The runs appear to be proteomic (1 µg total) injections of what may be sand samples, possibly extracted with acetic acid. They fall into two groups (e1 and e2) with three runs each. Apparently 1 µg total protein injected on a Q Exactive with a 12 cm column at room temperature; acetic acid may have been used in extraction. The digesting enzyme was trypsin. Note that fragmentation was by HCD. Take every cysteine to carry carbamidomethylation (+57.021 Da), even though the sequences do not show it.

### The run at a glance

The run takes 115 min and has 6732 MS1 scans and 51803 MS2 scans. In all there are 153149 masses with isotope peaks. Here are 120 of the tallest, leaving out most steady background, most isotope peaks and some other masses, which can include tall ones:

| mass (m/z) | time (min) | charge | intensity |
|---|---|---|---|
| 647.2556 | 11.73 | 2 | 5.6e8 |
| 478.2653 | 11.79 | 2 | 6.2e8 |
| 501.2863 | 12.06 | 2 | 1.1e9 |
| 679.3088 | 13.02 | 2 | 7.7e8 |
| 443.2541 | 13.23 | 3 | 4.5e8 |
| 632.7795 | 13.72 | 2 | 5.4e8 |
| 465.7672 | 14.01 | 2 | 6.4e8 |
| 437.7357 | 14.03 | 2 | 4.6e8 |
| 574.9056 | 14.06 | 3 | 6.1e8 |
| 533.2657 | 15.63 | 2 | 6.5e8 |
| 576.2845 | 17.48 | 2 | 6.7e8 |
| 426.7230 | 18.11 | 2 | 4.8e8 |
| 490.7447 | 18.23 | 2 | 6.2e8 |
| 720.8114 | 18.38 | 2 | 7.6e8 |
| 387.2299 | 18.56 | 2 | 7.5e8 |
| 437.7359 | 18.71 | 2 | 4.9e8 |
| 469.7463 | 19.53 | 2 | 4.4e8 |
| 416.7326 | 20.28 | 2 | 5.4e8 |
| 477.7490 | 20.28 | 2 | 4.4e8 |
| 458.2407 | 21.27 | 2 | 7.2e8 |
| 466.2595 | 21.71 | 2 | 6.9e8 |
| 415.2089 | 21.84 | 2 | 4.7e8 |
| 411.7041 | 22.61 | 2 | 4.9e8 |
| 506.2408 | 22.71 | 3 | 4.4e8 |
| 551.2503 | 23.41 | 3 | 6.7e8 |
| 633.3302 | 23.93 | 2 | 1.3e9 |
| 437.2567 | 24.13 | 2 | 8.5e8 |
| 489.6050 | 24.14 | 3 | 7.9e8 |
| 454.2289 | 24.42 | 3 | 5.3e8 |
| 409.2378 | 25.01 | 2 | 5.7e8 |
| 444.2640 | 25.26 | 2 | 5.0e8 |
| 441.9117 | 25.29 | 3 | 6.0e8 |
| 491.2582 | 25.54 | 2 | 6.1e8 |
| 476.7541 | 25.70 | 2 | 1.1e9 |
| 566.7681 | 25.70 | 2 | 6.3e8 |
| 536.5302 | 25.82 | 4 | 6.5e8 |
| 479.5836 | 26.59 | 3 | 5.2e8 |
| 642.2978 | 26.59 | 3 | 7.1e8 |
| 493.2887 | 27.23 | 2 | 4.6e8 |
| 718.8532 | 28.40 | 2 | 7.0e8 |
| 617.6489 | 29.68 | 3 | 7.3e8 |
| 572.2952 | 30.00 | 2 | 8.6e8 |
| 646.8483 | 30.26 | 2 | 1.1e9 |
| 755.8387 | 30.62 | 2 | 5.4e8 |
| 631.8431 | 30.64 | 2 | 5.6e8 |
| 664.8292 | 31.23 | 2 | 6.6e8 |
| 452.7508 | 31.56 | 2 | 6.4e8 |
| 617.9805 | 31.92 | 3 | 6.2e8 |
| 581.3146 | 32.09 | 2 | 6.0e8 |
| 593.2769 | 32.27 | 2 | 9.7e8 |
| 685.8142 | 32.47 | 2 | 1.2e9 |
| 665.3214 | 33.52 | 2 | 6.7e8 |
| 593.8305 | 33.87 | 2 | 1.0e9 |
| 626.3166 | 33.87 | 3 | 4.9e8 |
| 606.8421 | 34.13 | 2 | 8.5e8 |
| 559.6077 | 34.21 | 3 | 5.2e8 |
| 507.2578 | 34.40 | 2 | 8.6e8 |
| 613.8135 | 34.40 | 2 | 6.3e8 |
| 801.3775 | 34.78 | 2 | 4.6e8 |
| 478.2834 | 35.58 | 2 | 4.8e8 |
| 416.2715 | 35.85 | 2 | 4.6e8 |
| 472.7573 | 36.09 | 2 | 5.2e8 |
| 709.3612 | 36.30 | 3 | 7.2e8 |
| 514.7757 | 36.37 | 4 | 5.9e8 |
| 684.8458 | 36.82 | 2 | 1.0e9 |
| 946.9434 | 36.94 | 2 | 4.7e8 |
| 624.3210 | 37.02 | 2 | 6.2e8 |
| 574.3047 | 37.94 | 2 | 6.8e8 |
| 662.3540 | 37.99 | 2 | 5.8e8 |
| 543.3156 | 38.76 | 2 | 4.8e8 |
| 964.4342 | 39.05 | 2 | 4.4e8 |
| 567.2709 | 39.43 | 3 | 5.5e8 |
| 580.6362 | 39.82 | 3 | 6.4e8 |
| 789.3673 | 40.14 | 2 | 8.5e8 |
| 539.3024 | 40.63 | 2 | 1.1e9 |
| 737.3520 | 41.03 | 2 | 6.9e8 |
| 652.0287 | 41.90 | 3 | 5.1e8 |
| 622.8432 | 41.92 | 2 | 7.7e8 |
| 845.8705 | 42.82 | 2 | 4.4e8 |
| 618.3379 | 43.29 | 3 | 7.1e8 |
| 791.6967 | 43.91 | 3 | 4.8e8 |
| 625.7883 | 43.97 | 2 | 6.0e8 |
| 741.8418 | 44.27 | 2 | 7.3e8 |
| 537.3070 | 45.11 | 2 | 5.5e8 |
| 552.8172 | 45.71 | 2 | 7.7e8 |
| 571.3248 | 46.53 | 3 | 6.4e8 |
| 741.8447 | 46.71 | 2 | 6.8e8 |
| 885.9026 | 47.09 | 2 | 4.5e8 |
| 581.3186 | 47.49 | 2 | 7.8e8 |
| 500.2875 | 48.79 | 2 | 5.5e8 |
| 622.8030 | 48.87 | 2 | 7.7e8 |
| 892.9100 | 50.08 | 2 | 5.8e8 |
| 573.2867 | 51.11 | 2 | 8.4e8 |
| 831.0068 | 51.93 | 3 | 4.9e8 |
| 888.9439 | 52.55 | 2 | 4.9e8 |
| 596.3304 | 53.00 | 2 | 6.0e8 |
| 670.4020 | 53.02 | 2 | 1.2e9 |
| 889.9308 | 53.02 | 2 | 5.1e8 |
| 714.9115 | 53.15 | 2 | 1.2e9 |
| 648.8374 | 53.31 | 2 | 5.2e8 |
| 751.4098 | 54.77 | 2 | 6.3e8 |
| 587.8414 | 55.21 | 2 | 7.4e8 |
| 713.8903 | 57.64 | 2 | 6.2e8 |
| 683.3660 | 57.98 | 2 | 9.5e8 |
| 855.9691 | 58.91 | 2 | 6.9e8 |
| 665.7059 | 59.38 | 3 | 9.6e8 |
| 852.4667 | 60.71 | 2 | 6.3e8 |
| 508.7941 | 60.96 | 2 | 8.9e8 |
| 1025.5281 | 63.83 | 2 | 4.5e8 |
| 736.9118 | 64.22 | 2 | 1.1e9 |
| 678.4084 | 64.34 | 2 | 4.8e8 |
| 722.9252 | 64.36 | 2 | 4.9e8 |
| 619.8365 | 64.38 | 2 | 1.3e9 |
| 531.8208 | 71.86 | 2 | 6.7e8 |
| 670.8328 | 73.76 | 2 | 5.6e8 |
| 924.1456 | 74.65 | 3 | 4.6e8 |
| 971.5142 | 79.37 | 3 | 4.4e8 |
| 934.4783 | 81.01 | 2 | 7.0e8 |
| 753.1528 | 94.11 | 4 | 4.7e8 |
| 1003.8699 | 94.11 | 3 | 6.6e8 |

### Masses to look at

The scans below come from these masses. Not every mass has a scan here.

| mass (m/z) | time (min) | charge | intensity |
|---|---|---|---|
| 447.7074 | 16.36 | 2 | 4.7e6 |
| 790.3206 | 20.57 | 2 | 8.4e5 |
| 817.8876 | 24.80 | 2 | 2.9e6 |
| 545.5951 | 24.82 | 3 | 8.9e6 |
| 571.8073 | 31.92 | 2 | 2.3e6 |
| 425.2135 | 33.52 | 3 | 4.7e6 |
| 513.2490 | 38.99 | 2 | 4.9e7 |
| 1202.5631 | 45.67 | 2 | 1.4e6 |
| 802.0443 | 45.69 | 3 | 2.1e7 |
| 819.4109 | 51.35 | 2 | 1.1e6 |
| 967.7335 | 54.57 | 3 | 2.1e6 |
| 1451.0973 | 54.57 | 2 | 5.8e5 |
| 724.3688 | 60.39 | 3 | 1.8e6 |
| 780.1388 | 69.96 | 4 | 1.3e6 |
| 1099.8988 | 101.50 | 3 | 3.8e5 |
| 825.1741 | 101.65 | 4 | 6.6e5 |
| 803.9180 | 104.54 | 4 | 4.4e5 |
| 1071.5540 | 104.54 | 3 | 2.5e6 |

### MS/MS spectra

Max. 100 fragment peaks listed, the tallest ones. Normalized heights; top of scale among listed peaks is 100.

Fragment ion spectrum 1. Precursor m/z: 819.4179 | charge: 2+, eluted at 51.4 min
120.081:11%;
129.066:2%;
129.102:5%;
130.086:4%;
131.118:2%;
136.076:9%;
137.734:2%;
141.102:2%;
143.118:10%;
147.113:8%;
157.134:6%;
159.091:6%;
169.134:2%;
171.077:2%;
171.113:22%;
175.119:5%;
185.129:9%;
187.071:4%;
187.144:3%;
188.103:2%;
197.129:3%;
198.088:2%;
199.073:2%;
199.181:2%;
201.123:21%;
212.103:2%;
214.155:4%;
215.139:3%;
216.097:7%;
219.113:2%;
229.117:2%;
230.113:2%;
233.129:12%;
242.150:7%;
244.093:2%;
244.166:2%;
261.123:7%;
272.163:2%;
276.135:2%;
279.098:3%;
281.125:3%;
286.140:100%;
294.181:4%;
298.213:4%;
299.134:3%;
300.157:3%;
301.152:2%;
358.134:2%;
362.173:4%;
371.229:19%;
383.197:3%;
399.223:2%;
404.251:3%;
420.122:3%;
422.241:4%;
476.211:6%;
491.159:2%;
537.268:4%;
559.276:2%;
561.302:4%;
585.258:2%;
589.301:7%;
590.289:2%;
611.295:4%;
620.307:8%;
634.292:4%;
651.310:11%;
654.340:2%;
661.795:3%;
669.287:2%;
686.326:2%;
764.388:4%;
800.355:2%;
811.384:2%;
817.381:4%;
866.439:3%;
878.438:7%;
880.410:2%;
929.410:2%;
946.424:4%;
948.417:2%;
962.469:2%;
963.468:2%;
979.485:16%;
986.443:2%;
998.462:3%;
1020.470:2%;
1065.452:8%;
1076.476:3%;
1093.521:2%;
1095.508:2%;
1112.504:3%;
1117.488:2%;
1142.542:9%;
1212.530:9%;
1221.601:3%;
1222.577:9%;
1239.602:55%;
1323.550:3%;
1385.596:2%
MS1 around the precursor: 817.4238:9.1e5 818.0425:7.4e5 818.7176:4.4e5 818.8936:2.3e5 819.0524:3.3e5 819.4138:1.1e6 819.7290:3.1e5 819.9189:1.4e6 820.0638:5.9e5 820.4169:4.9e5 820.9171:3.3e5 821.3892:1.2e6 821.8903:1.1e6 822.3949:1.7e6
Sequence: VADIPYTNINNEFK
Confidence: 99%
Identified fragments: 147.11 is y1, 294.18 is y2, 537.27 is y4, 651.31 is y5, 764.39 is y6, 878.44 is y7, 979.49 is y8, 1142.54 is y9, 1239.60 is y10, 620.31 is y10++, 171.11 is b2, 286.14 is b3, 399.22 is b4, 129.10 is y1-H2O, 130.09 is y1-NH3, 962.47 is y8-NH3, 1221.60 is y10-H2O, 1222.58 is y10-NH3, 611.30 is y10-H2O++, 143.12 is a2, 371.23 is a4, 187.07 is int AD, 188.10 is int TN-CO, 198.09 is int TN-H2O, 201.12 is int DI-CO, 216.10 is int TN, 229.12 is int DI, 233.13 is int PY-CO, 244.09 is int NE, 261.12 is int PY, 300.16 is int ADI, 358.13 is int NNE, 362.17 is int PYT, 476.21 is int PYTN, 589.30 is int PYTNI, 120.08 is imm F, 136.08 is imm Y, 963.47 is y8-NH3 iso1

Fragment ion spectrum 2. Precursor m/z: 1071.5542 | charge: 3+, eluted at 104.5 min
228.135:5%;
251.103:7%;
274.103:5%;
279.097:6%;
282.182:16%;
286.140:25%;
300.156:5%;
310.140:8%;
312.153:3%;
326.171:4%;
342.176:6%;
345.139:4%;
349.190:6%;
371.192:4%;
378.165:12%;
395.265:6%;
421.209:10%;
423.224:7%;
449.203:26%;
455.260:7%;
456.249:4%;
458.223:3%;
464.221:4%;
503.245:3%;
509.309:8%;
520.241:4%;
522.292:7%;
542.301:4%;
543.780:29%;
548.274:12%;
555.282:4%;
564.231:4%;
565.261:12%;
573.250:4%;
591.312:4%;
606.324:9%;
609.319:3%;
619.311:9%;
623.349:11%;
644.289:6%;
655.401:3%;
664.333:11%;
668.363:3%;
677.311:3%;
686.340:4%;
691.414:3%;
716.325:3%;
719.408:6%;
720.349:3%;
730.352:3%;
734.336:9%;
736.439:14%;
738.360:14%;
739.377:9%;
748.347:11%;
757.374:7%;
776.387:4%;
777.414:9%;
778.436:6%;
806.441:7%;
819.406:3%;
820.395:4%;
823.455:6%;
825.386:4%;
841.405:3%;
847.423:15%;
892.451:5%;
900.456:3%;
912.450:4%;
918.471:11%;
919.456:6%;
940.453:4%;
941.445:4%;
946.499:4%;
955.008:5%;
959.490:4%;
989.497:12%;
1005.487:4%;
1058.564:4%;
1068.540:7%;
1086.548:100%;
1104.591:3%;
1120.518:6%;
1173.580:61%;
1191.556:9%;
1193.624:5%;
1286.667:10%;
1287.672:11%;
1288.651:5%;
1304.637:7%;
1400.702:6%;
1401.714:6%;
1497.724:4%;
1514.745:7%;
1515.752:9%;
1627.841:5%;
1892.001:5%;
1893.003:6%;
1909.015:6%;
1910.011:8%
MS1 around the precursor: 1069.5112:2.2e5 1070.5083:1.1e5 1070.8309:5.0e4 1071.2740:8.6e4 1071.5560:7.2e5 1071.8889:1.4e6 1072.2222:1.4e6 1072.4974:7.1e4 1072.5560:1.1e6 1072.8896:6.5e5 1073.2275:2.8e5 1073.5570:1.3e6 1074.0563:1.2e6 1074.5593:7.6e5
Sequence: AVDYVADLASDALPAILNNLSPPDIVTDMAK
Confidence: 99%
Identified fragments: 349.19 is y3, 464.22 is y4, 565.26 is y5, 664.33 is y6, 777.41 is y7, 892.45 is y8, 989.50 is y9, 1086.55 is y10, 543.78 is y10++, 1173.58 is y11, 1286.67 is y12, 1400.70 is y13, 1514.75 is y14, 1627.84 is y15, 1909.02 is y18, 955.01 is y18++, 1104.59 is y21++, 286.14 is b3, 449.20 is b4, 548.27 is b5, 619.31 is b6, 734.34 is b7, 847.42 is b8, 918.47 is b9, 1005.49 is b10, 1120.52 is b11, 1191.56 is b12, 1304.64 is b13, 1068.54 is y10-H2O, 1497.72 is y14-NH3, 1892.00 is y18-NH3, 946.50 is y18-NH3++, 1288.65 is y25-H2O++, 716.33 is b7-H2O, 900.46 is b9-H2O, 421.21 is a4, 591.31 is a6, 228.14 is int LN, 251.10 is int DY-CO, 274.10 is int ASD, 279.10 is int DY, 282.18 is int ALP, 300.16 is int ADL, 310.14 is int PPD, 326.17 is int PDI, 342.18 is int LNN, 345.14 is int ASDA, 371.19 is int ADLA, 378.17 is int VDY, 395.27 is int LPAI, 423.22 is int PPDI, 455.26 is int ILNN, 509.31 is int PAILN, 522.29 is int PPDIV, 623.35 is int PAILNN, 1287.67 is y12 iso1, 1401.71 is y13 iso1, 1515.75 is y14 iso1, 1893.00 is y18-NH3 iso1, 1910.01 is y18 iso1

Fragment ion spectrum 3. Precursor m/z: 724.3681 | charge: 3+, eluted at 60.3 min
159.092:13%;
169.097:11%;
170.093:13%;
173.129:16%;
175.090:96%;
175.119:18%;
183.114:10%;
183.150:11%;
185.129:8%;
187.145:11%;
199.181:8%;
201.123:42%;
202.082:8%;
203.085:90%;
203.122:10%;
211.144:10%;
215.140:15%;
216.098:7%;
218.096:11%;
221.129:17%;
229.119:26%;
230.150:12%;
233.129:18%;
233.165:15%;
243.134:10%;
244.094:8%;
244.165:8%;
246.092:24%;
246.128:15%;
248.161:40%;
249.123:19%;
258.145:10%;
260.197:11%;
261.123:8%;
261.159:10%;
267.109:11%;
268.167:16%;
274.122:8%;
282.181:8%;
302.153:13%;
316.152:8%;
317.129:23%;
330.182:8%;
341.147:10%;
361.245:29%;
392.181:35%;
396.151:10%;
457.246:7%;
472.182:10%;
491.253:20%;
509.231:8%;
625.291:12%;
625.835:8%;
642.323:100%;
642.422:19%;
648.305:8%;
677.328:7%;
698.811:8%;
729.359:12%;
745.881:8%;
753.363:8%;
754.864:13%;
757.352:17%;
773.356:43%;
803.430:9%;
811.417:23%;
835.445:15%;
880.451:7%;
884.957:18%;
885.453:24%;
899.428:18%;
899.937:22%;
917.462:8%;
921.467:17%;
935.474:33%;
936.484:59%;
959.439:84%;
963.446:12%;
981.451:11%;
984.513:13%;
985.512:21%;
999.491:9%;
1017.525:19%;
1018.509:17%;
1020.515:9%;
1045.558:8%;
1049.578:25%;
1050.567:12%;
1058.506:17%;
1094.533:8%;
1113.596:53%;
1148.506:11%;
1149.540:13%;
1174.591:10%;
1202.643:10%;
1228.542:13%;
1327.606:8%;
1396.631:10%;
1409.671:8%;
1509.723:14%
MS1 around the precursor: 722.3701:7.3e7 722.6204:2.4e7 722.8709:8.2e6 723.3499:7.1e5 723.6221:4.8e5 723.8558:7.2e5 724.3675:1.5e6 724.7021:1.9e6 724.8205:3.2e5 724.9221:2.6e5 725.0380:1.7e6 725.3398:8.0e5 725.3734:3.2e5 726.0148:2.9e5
Sequence: AMVTFIEEHPNEMPAILTK
Confidence: 99%
Identified fragments: 248.16 is y2, 361.25 is y3, 642.42 is y6, 1113.60 is y10, 625.84 is y11++, 811.42 is y14++, 884.96 is y15++, 935.47 is y16++, 203.09 is b2, 302.15 is b3, 1058.51 is b9, 230.15 is y2-H2O, 175.09 is a2, 282.18 is int PAI, 341.15 is int PNE, 396.15 is int EEH, 472.18 is int PNEM, 491.25 is int TFIE, 885.45 is y15++ iso1

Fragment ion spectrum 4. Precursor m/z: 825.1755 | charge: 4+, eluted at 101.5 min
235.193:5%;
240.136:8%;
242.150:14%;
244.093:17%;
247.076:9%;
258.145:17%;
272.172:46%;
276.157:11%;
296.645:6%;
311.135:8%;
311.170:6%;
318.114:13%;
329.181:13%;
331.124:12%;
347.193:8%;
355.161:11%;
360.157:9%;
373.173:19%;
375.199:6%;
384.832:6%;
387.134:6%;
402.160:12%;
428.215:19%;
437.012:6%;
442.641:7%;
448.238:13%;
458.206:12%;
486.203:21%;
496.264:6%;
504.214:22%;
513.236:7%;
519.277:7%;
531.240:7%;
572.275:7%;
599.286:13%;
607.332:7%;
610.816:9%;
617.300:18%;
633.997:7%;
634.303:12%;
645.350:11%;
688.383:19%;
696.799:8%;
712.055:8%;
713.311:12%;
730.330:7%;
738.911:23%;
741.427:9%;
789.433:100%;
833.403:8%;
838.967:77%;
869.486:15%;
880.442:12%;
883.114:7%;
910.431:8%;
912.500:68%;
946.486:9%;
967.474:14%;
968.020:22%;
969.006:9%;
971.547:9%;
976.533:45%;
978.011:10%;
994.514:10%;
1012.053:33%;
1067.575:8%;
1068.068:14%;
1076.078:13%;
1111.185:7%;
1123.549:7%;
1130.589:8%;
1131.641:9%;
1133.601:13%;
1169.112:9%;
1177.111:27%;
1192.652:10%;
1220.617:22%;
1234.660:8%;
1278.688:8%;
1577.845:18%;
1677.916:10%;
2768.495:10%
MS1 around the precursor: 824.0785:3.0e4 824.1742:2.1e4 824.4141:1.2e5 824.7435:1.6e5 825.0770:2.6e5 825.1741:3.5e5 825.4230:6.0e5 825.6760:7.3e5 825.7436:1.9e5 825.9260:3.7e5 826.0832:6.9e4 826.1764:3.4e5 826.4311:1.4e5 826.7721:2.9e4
Sequence: SVADMIQSLSDQAQFVTTTFRPELLATAEK
Confidence: 99%
Identified fragments: 276.16 is y2, 347.19 is y3, 448.24 is y4, 519.28 is y5, 971.55 is y9, 688.38 is y12++, 738.91 is y13++, 1577.85 is y14, 789.43 is y14++, 838.97 is y15++, 912.50 is y16++, 976.53 is y17++, 1012.05 is y18++, 1076.08 is y19++, 1133.60 is y20++, 1177.11 is y21++, 258.15 is b3, 373.17 is b4, 504.21 is b5, 617.30 is b6, 329.18 is y3-H2O, 968.02 is y17-NH3++, 1067.58 is y19-NH3++, 240.14 is b3-H2O, 355.16 is b4-H2O, 486.20 is b5-H2O, 599.29 is b6-H2O, 242.15 is int IQ, 244.09 is int DQ, 247.08 is int DM, 318.11 is int ADM, 331.12 is int SDQ, 360.16 is int DMI, 402.16 is int SDQA, 1068.07 is y19-NH3++ iso1
Likely co-fragmented peptide: SSSILDLFDQFPGVSFVTGDDVK [z=3] - 634.30 is y6, 880.44 is y8, 967.47 is y9, 1220.62 is y12

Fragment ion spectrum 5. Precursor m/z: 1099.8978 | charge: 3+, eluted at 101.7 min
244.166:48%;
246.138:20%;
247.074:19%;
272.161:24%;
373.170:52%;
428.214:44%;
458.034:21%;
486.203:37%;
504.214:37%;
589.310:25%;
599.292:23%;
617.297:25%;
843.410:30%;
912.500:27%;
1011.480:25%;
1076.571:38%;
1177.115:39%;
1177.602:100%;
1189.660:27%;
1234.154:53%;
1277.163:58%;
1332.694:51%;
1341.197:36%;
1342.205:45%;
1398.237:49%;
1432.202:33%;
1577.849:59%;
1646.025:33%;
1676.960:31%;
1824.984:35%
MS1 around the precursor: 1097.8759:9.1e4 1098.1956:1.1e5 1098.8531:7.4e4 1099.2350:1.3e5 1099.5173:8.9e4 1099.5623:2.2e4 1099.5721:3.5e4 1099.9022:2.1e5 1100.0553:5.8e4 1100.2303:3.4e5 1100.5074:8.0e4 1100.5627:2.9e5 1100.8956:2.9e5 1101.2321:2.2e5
The same neutral mass as scan 4, at another charge and at about the same time. The peaks in common include scan 4's b4, b5, b6, y14, y16++ and y21++.
Sequence: SVADMIQSLSDQAQFVTTTFRPELLATAEK
Confidence: 60%
Alternative assignments: something else 40%
Identified fragments: 1577.85 is y14, 912.50 is y16++, 1177.12 is y21++, 1277.16 is y23++, 1341.20 is y24++, 373.17 is b4, 504.21 is b5, 617.30 is b6, 1332.69 is y24-NH3++, 486.20 is b5-H2O, 599.29 is b6-H2O

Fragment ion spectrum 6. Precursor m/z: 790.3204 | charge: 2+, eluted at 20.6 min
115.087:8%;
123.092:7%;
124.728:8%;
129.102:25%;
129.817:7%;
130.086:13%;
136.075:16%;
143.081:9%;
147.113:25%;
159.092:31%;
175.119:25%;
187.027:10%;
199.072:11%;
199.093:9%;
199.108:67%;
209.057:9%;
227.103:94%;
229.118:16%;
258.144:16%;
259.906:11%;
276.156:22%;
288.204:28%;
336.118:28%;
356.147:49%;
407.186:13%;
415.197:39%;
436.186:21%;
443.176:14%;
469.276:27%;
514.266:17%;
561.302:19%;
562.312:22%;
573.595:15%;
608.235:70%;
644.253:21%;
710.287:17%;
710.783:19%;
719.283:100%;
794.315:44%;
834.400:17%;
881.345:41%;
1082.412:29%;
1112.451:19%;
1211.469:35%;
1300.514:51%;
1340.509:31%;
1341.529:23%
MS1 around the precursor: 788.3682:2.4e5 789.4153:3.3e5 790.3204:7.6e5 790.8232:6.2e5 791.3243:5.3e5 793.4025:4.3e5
Sequence: AAPEESNSWGDCEK
Confidence: 99%
Identified fragments: 147.11 is y1, 276.16 is y2, 436.19 is y3, 608.24 is y5, 794.32 is y6, 881.35 is y7, 1082.41 is y9, 1211.47 is y10, 1340.51 is y11, 719.28 is y12++, 143.08 is b2, 129.10 is y1-H2O, 130.09 is y1-NH3, 258.14 is y2-H2O, 115.09 is a2, 199.11 is int PE-CO, 227.10 is int PE, 356.15 is int PEE, 443.18 is int PEES, 644.25 is int PEESNS, 159.09 is imm W

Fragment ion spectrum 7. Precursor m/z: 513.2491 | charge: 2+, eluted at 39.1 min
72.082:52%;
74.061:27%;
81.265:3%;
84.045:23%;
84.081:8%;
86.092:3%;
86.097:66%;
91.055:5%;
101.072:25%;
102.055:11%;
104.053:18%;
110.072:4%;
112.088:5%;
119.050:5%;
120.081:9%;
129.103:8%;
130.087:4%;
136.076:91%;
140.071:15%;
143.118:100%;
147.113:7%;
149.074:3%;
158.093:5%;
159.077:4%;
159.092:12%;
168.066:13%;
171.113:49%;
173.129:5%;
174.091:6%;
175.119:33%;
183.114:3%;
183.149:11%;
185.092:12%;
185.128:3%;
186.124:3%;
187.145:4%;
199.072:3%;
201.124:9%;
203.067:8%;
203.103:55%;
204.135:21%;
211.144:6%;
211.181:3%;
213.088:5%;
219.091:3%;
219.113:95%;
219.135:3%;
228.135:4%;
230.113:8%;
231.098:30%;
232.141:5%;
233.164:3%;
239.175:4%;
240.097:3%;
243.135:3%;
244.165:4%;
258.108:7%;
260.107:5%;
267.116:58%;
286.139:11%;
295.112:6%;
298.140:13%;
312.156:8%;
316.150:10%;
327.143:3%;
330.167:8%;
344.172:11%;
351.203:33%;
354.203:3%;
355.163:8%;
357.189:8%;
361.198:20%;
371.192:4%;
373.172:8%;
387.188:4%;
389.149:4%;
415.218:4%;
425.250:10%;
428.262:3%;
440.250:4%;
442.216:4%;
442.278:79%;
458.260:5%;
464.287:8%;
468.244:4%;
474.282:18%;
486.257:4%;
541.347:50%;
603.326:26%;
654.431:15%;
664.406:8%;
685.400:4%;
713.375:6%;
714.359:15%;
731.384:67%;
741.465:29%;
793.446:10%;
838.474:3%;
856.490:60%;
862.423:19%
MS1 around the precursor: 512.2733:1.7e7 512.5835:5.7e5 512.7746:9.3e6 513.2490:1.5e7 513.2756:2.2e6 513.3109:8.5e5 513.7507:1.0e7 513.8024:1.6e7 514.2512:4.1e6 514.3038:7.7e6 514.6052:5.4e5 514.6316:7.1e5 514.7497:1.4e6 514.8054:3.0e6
Sequence: YMQEIWR
Confidence: 99%
Identified fragments: 175.12 is y1, 361.20 is y2, 474.28 is y3, 603.33 is y4, 731.38 is y5, 862.42 is y6, 295.11 is b2, 158.09 is y1-NH3, 344.17 is y2-NH3, 713.38 is y5-H2O, 714.36 is y5-NH3, 357.19 is y5-H2O++, 267.12 is a2, 371.19 is int QEI, 389.15 is int MQE, 84.05 is imm E-H2O, 86.10 is imm L/I, 101.07 is imm Q, 102.06 is imm E, 104.05 is imm M, 112.09 is imm R-NH3, 136.08 is imm Y, 159.09 is imm W
Likely co-fragmented peptide: AVDSLVPIGR [z=2] - 171.11 is b2, 232.14 is y2, 286.14 is b3, 373.17 is b4, 442.28 is y4, 486.26 is b5, 541.35 is y5, 654.43 is y6, 741.47 is y7, 856.49 is y8

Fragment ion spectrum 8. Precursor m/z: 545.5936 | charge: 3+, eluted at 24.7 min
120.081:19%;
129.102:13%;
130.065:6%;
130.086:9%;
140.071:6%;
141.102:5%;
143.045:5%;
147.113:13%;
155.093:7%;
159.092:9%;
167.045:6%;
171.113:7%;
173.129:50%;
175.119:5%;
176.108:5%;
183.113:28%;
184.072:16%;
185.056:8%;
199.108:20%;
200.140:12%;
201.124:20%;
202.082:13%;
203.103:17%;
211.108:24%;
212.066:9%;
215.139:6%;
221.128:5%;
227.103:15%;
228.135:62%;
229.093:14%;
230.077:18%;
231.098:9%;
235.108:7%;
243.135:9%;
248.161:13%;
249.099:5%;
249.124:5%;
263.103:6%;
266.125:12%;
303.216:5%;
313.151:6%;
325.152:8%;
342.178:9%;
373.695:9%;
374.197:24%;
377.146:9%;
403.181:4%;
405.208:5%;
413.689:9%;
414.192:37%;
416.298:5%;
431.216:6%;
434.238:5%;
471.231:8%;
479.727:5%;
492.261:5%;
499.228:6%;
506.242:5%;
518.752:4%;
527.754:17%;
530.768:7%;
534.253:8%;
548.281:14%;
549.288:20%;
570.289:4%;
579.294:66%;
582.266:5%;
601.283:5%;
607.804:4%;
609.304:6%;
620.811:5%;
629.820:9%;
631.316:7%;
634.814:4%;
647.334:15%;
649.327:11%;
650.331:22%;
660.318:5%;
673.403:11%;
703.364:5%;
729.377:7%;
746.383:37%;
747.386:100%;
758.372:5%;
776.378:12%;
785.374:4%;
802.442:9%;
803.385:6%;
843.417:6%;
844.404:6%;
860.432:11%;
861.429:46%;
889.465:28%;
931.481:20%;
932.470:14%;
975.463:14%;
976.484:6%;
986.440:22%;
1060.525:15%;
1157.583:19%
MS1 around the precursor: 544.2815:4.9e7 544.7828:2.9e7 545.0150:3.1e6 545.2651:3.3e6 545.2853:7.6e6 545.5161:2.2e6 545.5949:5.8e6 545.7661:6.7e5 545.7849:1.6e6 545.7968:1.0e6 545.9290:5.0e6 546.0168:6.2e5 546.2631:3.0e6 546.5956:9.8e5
Sequence: NDFTPEEEEQIRK
Confidence: 99%
Identified fragments: 147.11 is y1, 303.22 is y2, 416.30 is y3, 673.40 is y5, 802.44 is y6, 931.48 is y7, 1060.53 is y8, 530.77 is y8++, 1157.58 is y9, 579.29 is y9++, 629.82 is y10++, 230.08 is b2, 377.15 is b3, 129.10 is y1-H2O, 130.09 is y1-NH3, 200.14 is y3-NH3++, 570.29 is y9-H2O++, 620.81 is y10-H2O++, 212.07 is b2-H2O, 202.08 is a2, 120.08 is imm F
Likely co-fragmented peptide: LNNPTGGWTK [z=2] - 228.14 is b2, 248.16 is y2, 342.18 is b3, 434.24 is y3, 548.28 is y5, 649.33 is y6, 746.38 is y7, 860.43 is y8

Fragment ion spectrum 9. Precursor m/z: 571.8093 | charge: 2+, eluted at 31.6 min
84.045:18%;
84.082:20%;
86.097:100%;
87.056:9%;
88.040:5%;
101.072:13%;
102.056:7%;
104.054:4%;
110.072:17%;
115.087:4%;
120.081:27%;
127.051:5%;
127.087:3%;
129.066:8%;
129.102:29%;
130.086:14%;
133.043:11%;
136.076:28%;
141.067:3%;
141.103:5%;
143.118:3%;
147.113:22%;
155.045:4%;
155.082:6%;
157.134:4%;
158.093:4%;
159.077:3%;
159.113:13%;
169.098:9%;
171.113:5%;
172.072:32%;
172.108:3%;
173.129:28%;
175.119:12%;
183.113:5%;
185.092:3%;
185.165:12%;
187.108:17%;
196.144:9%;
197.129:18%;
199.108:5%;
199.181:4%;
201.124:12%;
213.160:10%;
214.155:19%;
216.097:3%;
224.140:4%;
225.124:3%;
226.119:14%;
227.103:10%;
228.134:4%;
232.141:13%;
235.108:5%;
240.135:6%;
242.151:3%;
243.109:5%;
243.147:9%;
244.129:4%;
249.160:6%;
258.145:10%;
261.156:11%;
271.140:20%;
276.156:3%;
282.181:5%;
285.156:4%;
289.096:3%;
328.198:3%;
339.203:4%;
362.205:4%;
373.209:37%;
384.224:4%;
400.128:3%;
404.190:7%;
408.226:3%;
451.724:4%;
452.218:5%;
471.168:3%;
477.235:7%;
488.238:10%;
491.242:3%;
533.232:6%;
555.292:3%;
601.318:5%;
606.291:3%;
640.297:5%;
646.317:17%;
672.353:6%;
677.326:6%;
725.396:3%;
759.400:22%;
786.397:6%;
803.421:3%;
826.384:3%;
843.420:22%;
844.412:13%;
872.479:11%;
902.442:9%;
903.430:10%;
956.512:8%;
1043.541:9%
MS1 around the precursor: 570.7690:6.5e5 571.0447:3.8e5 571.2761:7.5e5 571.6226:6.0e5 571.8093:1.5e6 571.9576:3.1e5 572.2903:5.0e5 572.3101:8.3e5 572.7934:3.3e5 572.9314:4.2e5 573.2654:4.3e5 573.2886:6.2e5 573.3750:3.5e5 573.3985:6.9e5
Sequence: VSLGNAIDPEK
Confidence: 99%
Identified fragments: 147.11 is y1, 276.16 is y2, 373.21 is y3, 488.24 is y4, 601.32 is y5, 672.35 is y6, 786.40 is y7, 843.42 is y8, 956.51 is y9, 1043.54 is y10, 187.11 is b2, 129.10 is y1-H2O, 130.09 is y1-NH3, 258.15 is y2-H2O, 826.38 is y8-NH3, 169.10 is b2-H2O, 282.18 is b3-H2O, 339.20 is b4-H2O, 159.11 is a2, 243.11 is int GNA, 285.16 is int LGN, 84.05 is imm E-H2O, 84.08 is imm K-NH3, 86.10 is imm L/I, 87.06 is imm N, 88.04 is imm D, 102.06 is imm E

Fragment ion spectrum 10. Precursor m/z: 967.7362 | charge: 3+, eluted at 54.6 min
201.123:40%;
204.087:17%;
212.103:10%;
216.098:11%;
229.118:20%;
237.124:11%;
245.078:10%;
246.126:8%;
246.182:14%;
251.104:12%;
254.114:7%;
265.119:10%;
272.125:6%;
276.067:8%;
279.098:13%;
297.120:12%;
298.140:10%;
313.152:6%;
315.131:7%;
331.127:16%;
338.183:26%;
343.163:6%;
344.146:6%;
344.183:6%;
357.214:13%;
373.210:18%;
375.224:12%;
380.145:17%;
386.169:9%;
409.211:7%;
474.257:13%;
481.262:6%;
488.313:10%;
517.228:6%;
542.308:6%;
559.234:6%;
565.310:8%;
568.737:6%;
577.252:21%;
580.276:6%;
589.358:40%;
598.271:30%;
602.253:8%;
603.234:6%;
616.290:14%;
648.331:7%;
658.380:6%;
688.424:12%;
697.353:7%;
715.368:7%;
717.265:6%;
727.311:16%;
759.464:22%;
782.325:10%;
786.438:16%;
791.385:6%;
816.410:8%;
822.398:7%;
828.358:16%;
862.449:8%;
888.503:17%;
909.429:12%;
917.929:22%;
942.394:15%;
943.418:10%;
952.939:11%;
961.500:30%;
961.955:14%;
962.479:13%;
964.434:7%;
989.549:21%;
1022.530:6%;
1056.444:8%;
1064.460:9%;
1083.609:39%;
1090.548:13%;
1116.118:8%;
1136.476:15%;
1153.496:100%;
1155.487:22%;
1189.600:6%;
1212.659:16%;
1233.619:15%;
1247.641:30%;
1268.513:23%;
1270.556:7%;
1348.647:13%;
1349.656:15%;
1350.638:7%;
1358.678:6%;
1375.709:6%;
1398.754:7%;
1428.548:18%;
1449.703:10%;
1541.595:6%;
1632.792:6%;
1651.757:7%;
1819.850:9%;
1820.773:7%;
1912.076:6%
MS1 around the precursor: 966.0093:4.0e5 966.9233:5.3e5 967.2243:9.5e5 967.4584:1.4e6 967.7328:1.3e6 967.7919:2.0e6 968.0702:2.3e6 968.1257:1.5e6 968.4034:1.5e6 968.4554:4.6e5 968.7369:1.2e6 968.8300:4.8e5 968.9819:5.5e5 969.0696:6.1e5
Sequence: DISQDGTTYTYDLCDPNNTEMEYR
Confidence: 90%
Identified fragments: 338.18 is y2, 598.27 is y4, 727.31 is y5, 828.36 is y6, 942.39 is y7, 1056.44 is y8, 1153.50 is y9, 577.25 is y9++, 1268.51 is y10, 1428.55 is y11, 229.12 is b2, 559.23 is b5, 1136.48 is y9-NH3, 568.74 is y9-NH3++, 298.14 is b3-H2O, 1064.46 is b10-H2O, 201.12 is a2, 331.13 is int SQD, 380.15 is int TYD

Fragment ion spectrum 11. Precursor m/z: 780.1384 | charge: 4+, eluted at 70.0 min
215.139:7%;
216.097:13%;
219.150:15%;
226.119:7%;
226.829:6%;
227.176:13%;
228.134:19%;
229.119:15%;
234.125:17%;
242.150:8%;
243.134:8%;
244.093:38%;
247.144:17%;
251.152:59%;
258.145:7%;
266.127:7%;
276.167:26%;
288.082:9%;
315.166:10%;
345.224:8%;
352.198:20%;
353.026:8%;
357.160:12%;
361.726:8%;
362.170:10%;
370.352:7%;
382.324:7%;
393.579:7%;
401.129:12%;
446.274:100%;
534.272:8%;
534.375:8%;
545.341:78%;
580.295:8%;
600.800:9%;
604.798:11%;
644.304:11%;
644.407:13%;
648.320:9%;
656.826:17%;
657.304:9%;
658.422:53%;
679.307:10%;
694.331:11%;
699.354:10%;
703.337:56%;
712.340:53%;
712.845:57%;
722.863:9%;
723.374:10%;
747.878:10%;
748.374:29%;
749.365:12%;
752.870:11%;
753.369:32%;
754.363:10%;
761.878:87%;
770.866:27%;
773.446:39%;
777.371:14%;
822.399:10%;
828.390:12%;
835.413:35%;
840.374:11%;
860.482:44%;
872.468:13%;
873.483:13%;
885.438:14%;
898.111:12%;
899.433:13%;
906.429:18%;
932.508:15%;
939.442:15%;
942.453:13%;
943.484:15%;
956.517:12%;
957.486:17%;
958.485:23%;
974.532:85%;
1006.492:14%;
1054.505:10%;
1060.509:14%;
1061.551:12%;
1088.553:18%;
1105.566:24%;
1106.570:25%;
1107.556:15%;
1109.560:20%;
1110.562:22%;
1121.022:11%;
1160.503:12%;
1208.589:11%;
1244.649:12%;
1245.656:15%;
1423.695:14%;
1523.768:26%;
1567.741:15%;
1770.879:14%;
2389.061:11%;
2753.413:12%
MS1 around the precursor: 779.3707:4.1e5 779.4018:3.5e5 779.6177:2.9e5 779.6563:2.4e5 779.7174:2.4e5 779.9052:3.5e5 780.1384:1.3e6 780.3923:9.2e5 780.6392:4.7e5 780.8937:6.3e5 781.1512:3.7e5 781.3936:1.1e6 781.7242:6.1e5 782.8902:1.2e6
Sequence: LHTWLAEHGYSQVFVDQMNSDIVGITR isolated at M+1
Confidence: 99%
Identified fragments: 276.17 is y2, 446.27 is y4, 545.34 is y5, 658.42 is y6, 773.45 is y7, 860.48 is y8, 974.53 is y9, 1105.57 is y10, 251.15 is b2, 352.20 is b3, 1208.59 is b10, 604.80 is b10++, 648.32 is b11++, 1423.70 is b12, 712.34 is b12++, 761.88 is b13++, 835.41 is b14++, 942.45 is b16++, 1006.49 is b17++, 956.52 is y9-H2O, 957.49 is y9-NH3, 1088.55 is y10-NH3, 703.34 is b12-H2O++, 752.87 is b13-H2O++, 753.37 is b13-NH3++, 215.14 is int IT, 216.10 is int SQ, 219.15 is int VF-CO, 228.13 is int QV, 229.12 is int DI, 244.09 is int DQ, 247.14 is int VF, 315.17 is int SQV, 362.17 is int FVD, 712.85 is b12++ iso1, 958.49 is y9-NH3 iso1, 1106.57 is y10 iso1

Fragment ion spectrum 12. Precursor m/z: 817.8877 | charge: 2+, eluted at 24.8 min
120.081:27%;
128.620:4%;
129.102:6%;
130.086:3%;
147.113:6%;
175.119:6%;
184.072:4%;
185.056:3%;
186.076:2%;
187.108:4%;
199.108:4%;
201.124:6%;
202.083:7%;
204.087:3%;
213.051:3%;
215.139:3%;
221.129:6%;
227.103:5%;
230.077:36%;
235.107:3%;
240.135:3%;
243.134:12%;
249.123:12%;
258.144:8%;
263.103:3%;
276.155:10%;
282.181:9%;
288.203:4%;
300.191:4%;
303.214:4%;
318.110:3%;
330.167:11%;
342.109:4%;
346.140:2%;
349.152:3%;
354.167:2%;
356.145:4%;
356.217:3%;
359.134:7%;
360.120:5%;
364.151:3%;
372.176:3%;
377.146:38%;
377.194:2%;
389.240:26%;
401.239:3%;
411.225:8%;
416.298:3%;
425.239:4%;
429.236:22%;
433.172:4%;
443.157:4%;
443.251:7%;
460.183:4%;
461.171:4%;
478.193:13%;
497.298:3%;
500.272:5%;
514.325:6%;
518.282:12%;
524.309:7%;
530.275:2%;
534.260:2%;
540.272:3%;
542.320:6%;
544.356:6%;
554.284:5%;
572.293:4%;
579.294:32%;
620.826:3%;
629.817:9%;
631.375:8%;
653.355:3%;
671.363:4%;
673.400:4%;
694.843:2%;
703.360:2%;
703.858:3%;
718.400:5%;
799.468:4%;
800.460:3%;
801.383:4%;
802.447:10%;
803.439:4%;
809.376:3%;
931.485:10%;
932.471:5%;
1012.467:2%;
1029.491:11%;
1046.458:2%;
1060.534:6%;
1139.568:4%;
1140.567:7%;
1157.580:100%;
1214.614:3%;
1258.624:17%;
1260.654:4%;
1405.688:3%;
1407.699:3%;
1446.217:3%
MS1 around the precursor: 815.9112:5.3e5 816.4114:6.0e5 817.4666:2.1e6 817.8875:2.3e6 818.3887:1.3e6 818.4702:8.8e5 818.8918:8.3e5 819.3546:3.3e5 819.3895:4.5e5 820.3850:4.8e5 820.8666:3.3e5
Same neutral mass as scan 8, in a different charge state and at about the same time. Recurring here: scan 8's y3, y5, y6, y7, y8, y9, y9++ and y10++.
Sequence: NDFTPEEEEQIRK
Confidence: 99%
Identified fragments: 147.11 is y1, 303.21 is y2, 416.30 is y3, 544.36 is y4, 673.40 is y5, 802.45 is y6, 931.49 is y7, 1060.53 is y8, 1157.58 is y9, 579.29 is y9++, 1258.62 is y10, 629.82 is y10++, 1405.69 is y11, 230.08 is b2, 377.15 is b3, 478.19 is b4, 129.10 is y1-H2O, 130.09 is y1-NH3, 1139.57 is y9-H2O, 694.84 is y11-NH3++, 213.05 is b2-NH3, 359.13 is b3-H2O, 360.12 is b3-NH3, 460.18 is b4-H2O, 461.17 is b4-NH3, 202.08 is a2, 349.15 is a3, 809.38 is prec-NH3++, 199.11 is int TP, 221.13 is int FT-CO, 227.10 is int PE, 235.11 is int DF-CO, 249.12 is int FT, 263.10 is int DF, 346.14 is int DFT-H2O, 356.15 is int PEE, 364.15 is int DFT, 120.08 is imm F

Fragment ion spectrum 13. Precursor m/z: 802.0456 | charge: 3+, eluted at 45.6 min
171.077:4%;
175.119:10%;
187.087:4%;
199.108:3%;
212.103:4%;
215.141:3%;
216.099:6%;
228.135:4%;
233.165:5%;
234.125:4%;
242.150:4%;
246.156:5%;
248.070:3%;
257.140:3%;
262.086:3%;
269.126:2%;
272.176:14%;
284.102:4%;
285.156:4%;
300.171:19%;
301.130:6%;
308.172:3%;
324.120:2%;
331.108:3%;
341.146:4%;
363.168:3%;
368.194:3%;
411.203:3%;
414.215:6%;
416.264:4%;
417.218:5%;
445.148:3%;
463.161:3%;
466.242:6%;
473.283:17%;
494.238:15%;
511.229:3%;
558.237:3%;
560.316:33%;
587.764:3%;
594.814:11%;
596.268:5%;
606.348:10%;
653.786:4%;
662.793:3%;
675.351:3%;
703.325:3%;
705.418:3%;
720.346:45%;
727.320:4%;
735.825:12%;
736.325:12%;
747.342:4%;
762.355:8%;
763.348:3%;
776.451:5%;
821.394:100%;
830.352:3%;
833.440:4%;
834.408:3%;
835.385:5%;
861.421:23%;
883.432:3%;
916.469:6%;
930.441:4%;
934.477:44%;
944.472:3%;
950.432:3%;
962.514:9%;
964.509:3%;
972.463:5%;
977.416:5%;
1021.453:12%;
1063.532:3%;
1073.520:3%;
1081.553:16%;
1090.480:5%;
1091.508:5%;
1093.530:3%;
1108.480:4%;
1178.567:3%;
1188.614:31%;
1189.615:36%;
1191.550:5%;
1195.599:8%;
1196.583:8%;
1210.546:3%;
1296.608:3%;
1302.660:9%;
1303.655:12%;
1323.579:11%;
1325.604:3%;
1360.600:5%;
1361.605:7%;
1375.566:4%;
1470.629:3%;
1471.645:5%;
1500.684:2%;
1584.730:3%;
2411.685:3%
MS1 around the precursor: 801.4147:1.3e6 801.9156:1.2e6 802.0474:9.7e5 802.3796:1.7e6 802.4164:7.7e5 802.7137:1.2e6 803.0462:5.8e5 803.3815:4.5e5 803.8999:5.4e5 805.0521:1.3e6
Sequence: ADGIHPNGVCSTNFLTCSGGIAR
Confidence: 99%
Identified fragments: 175.12 is y1, 246.16 is y2, 416.26 is y4, 473.28 is y5, 560.32 is y6, 720.35 is y7, 821.39 is y8, 411.20 is y8++, 934.48 is y9, 1081.55 is y10, 1195.60 is y11, 494.24 is b5, 762.36 is b8, 861.42 is b9, 1021.45 is b10, 511.23 is b10++, 1108.48 is b11, 1323.58 is b13, 735.83 is b14++, 703.33 is y7-NH3, 916.47 is y9-H2O, 1063.53 is y10-H2O, 1178.57 is y11-NH3, 763.35 is y14-H2O++, 1090.48 is b11-H2O, 596.27 is b12-H2O++, 727.32 is b14-NH3++, 216.10 is a3, 466.24 is a5, 212.10 is int PN, 215.14 is int LT, 228.14 is int GGI, 242.15 is int GIA, 248.07 is int CS, 262.09 is int TC, 269.13 is int PNG, 308.17 is int GIH, 363.17 is int TNF, 368.19 is int PNGV, 463.16 is int CSTN, 736.33 is b14++ iso1
Likely co-fragmented peptide: IWNPEGEAVSSATLK [z=2] - 300.17 is b2, 414.22 is b3, 606.35 is y6, 705.42 is y7, 776.45 is y8, 962.51 is y10, 1188.61 is y12, 1302.66 is y13

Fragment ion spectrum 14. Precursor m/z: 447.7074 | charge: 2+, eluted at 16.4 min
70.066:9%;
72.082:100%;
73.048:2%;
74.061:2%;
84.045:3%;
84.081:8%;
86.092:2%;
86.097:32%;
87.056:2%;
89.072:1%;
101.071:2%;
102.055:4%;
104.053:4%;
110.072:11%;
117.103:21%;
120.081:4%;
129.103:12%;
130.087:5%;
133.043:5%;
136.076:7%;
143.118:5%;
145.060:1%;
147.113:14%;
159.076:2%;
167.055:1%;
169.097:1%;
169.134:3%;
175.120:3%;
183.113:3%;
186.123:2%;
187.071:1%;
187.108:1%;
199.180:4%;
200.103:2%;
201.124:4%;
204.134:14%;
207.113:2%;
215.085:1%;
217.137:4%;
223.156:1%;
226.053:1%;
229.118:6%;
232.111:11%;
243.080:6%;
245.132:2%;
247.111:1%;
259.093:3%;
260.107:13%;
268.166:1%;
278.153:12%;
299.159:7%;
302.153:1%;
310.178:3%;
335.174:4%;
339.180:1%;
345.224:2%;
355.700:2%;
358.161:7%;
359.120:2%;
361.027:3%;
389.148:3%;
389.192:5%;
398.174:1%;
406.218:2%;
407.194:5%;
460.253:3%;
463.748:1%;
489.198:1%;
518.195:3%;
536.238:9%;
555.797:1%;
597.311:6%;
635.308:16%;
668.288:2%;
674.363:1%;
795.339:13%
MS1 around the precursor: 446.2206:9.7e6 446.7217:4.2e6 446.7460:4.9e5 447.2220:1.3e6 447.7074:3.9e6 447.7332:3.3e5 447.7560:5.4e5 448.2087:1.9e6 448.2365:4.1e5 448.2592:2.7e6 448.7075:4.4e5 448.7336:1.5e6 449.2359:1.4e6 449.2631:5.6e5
Sequence: VCVEEMK
Confidence: 99%
Identified fragments: 147.11 is y1, 278.15 is y2, 407.19 is y3, 536.24 is y4, 635.31 is y5, 795.34 is y6, 398.17 is y6++, 260.11 is b2, 129.10 is y1-H2O, 130.09 is y1-NH3, 232.11 is a2, 201.12 is int VE-CO, 229.12 is int VE, 259.09 is int EE, 358.16 is int VEE, 389.15 is int CVE, 489.20 is int VEEM, 518.20 is int CVEE, 72.08 is imm V, 84.05 is imm E-H2O, 84.08 is imm K-NH3, 102.06 is imm E, 104.05 is imm M, 133.04 is imm C(cam)

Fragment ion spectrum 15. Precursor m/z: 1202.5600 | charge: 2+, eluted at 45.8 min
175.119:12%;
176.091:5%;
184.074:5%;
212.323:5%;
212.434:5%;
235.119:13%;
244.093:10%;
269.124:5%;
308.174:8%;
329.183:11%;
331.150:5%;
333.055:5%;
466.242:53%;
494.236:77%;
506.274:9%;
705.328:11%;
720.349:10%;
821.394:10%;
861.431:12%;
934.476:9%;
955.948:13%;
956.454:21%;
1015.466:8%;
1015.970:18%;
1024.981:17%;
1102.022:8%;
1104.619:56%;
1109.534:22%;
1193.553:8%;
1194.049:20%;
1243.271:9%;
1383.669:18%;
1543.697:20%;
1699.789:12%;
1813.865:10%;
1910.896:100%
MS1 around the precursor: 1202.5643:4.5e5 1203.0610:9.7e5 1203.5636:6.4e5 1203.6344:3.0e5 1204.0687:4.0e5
The same neutral mass as scan 13, at another charge and at about the same time. Shared peaks include scan 13's b5, b9, y1, y7, y8 and y9.
Sequence: ADGIHPNGVCSTNFLTCSGGIAR
Confidence: 99%
Identified fragments: 175.12 is y1, 720.35 is y7, 821.39 is y8, 934.48 is y9, 1383.67 is y13, 1543.70 is y14, 1699.79 is y16, 1813.87 is y17, 1910.90 is y18, 955.95 is y18++, 1109.53 is y21++, 244.09 is b3, 494.24 is b5, 705.33 is b7, 861.43 is b9, 1015.47 is y19-H2O++, 1015.97 is y19-NH3++, 466.24 is a5, 1193.55 is prec-H2O++, 1194.05 is prec-NH3++, 235.12 is int HP, 269.12 is int PNG, 308.17 is int GIH, 956.45 is y18++ iso1

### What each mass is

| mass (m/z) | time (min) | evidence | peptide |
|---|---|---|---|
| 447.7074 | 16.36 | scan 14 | VCVEEMK |
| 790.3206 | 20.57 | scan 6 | AAPEESNSWGDCEK |
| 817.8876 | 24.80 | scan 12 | NDFTPEEEEQIRK |
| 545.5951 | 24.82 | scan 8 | NDFTPEEEEQIRK |
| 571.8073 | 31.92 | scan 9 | VSLGNAIDPEK |
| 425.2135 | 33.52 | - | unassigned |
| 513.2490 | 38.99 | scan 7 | YMQEIWR |
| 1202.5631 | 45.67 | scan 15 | ADGIHPNGVCSTNFLTCSGGIAR |
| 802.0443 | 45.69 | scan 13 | ADGIHPNGVCSTNFLTCSGGIAR |
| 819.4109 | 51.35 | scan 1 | VADIPYTNINNEFK |
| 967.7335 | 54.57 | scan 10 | DISQDGTTYTYDLCDPNNTEMEYR |
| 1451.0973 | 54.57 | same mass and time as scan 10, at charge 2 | DISQDGTTYTYDLCDPNNTEMEYR |
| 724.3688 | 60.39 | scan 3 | AMVTFIEEHPNEMPAILTK |
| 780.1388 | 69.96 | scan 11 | LHTWLAEHGYSQVFVDQMNSDIVGITR isolated at M+1 |
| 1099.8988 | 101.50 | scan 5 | SVADMIQSLSDQAQFVTTTFRPELLATAEK (uncertain) |
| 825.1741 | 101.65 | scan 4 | SVADMIQSLSDQAQFVTTTFRPELLATAEK |
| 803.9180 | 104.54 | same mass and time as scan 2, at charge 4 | AVDYVADLASDALPAILNNLSPPDIVTDMAK |
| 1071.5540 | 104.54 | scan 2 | AVDYVADLASDALPAILNNLSPPDIVTDMAK |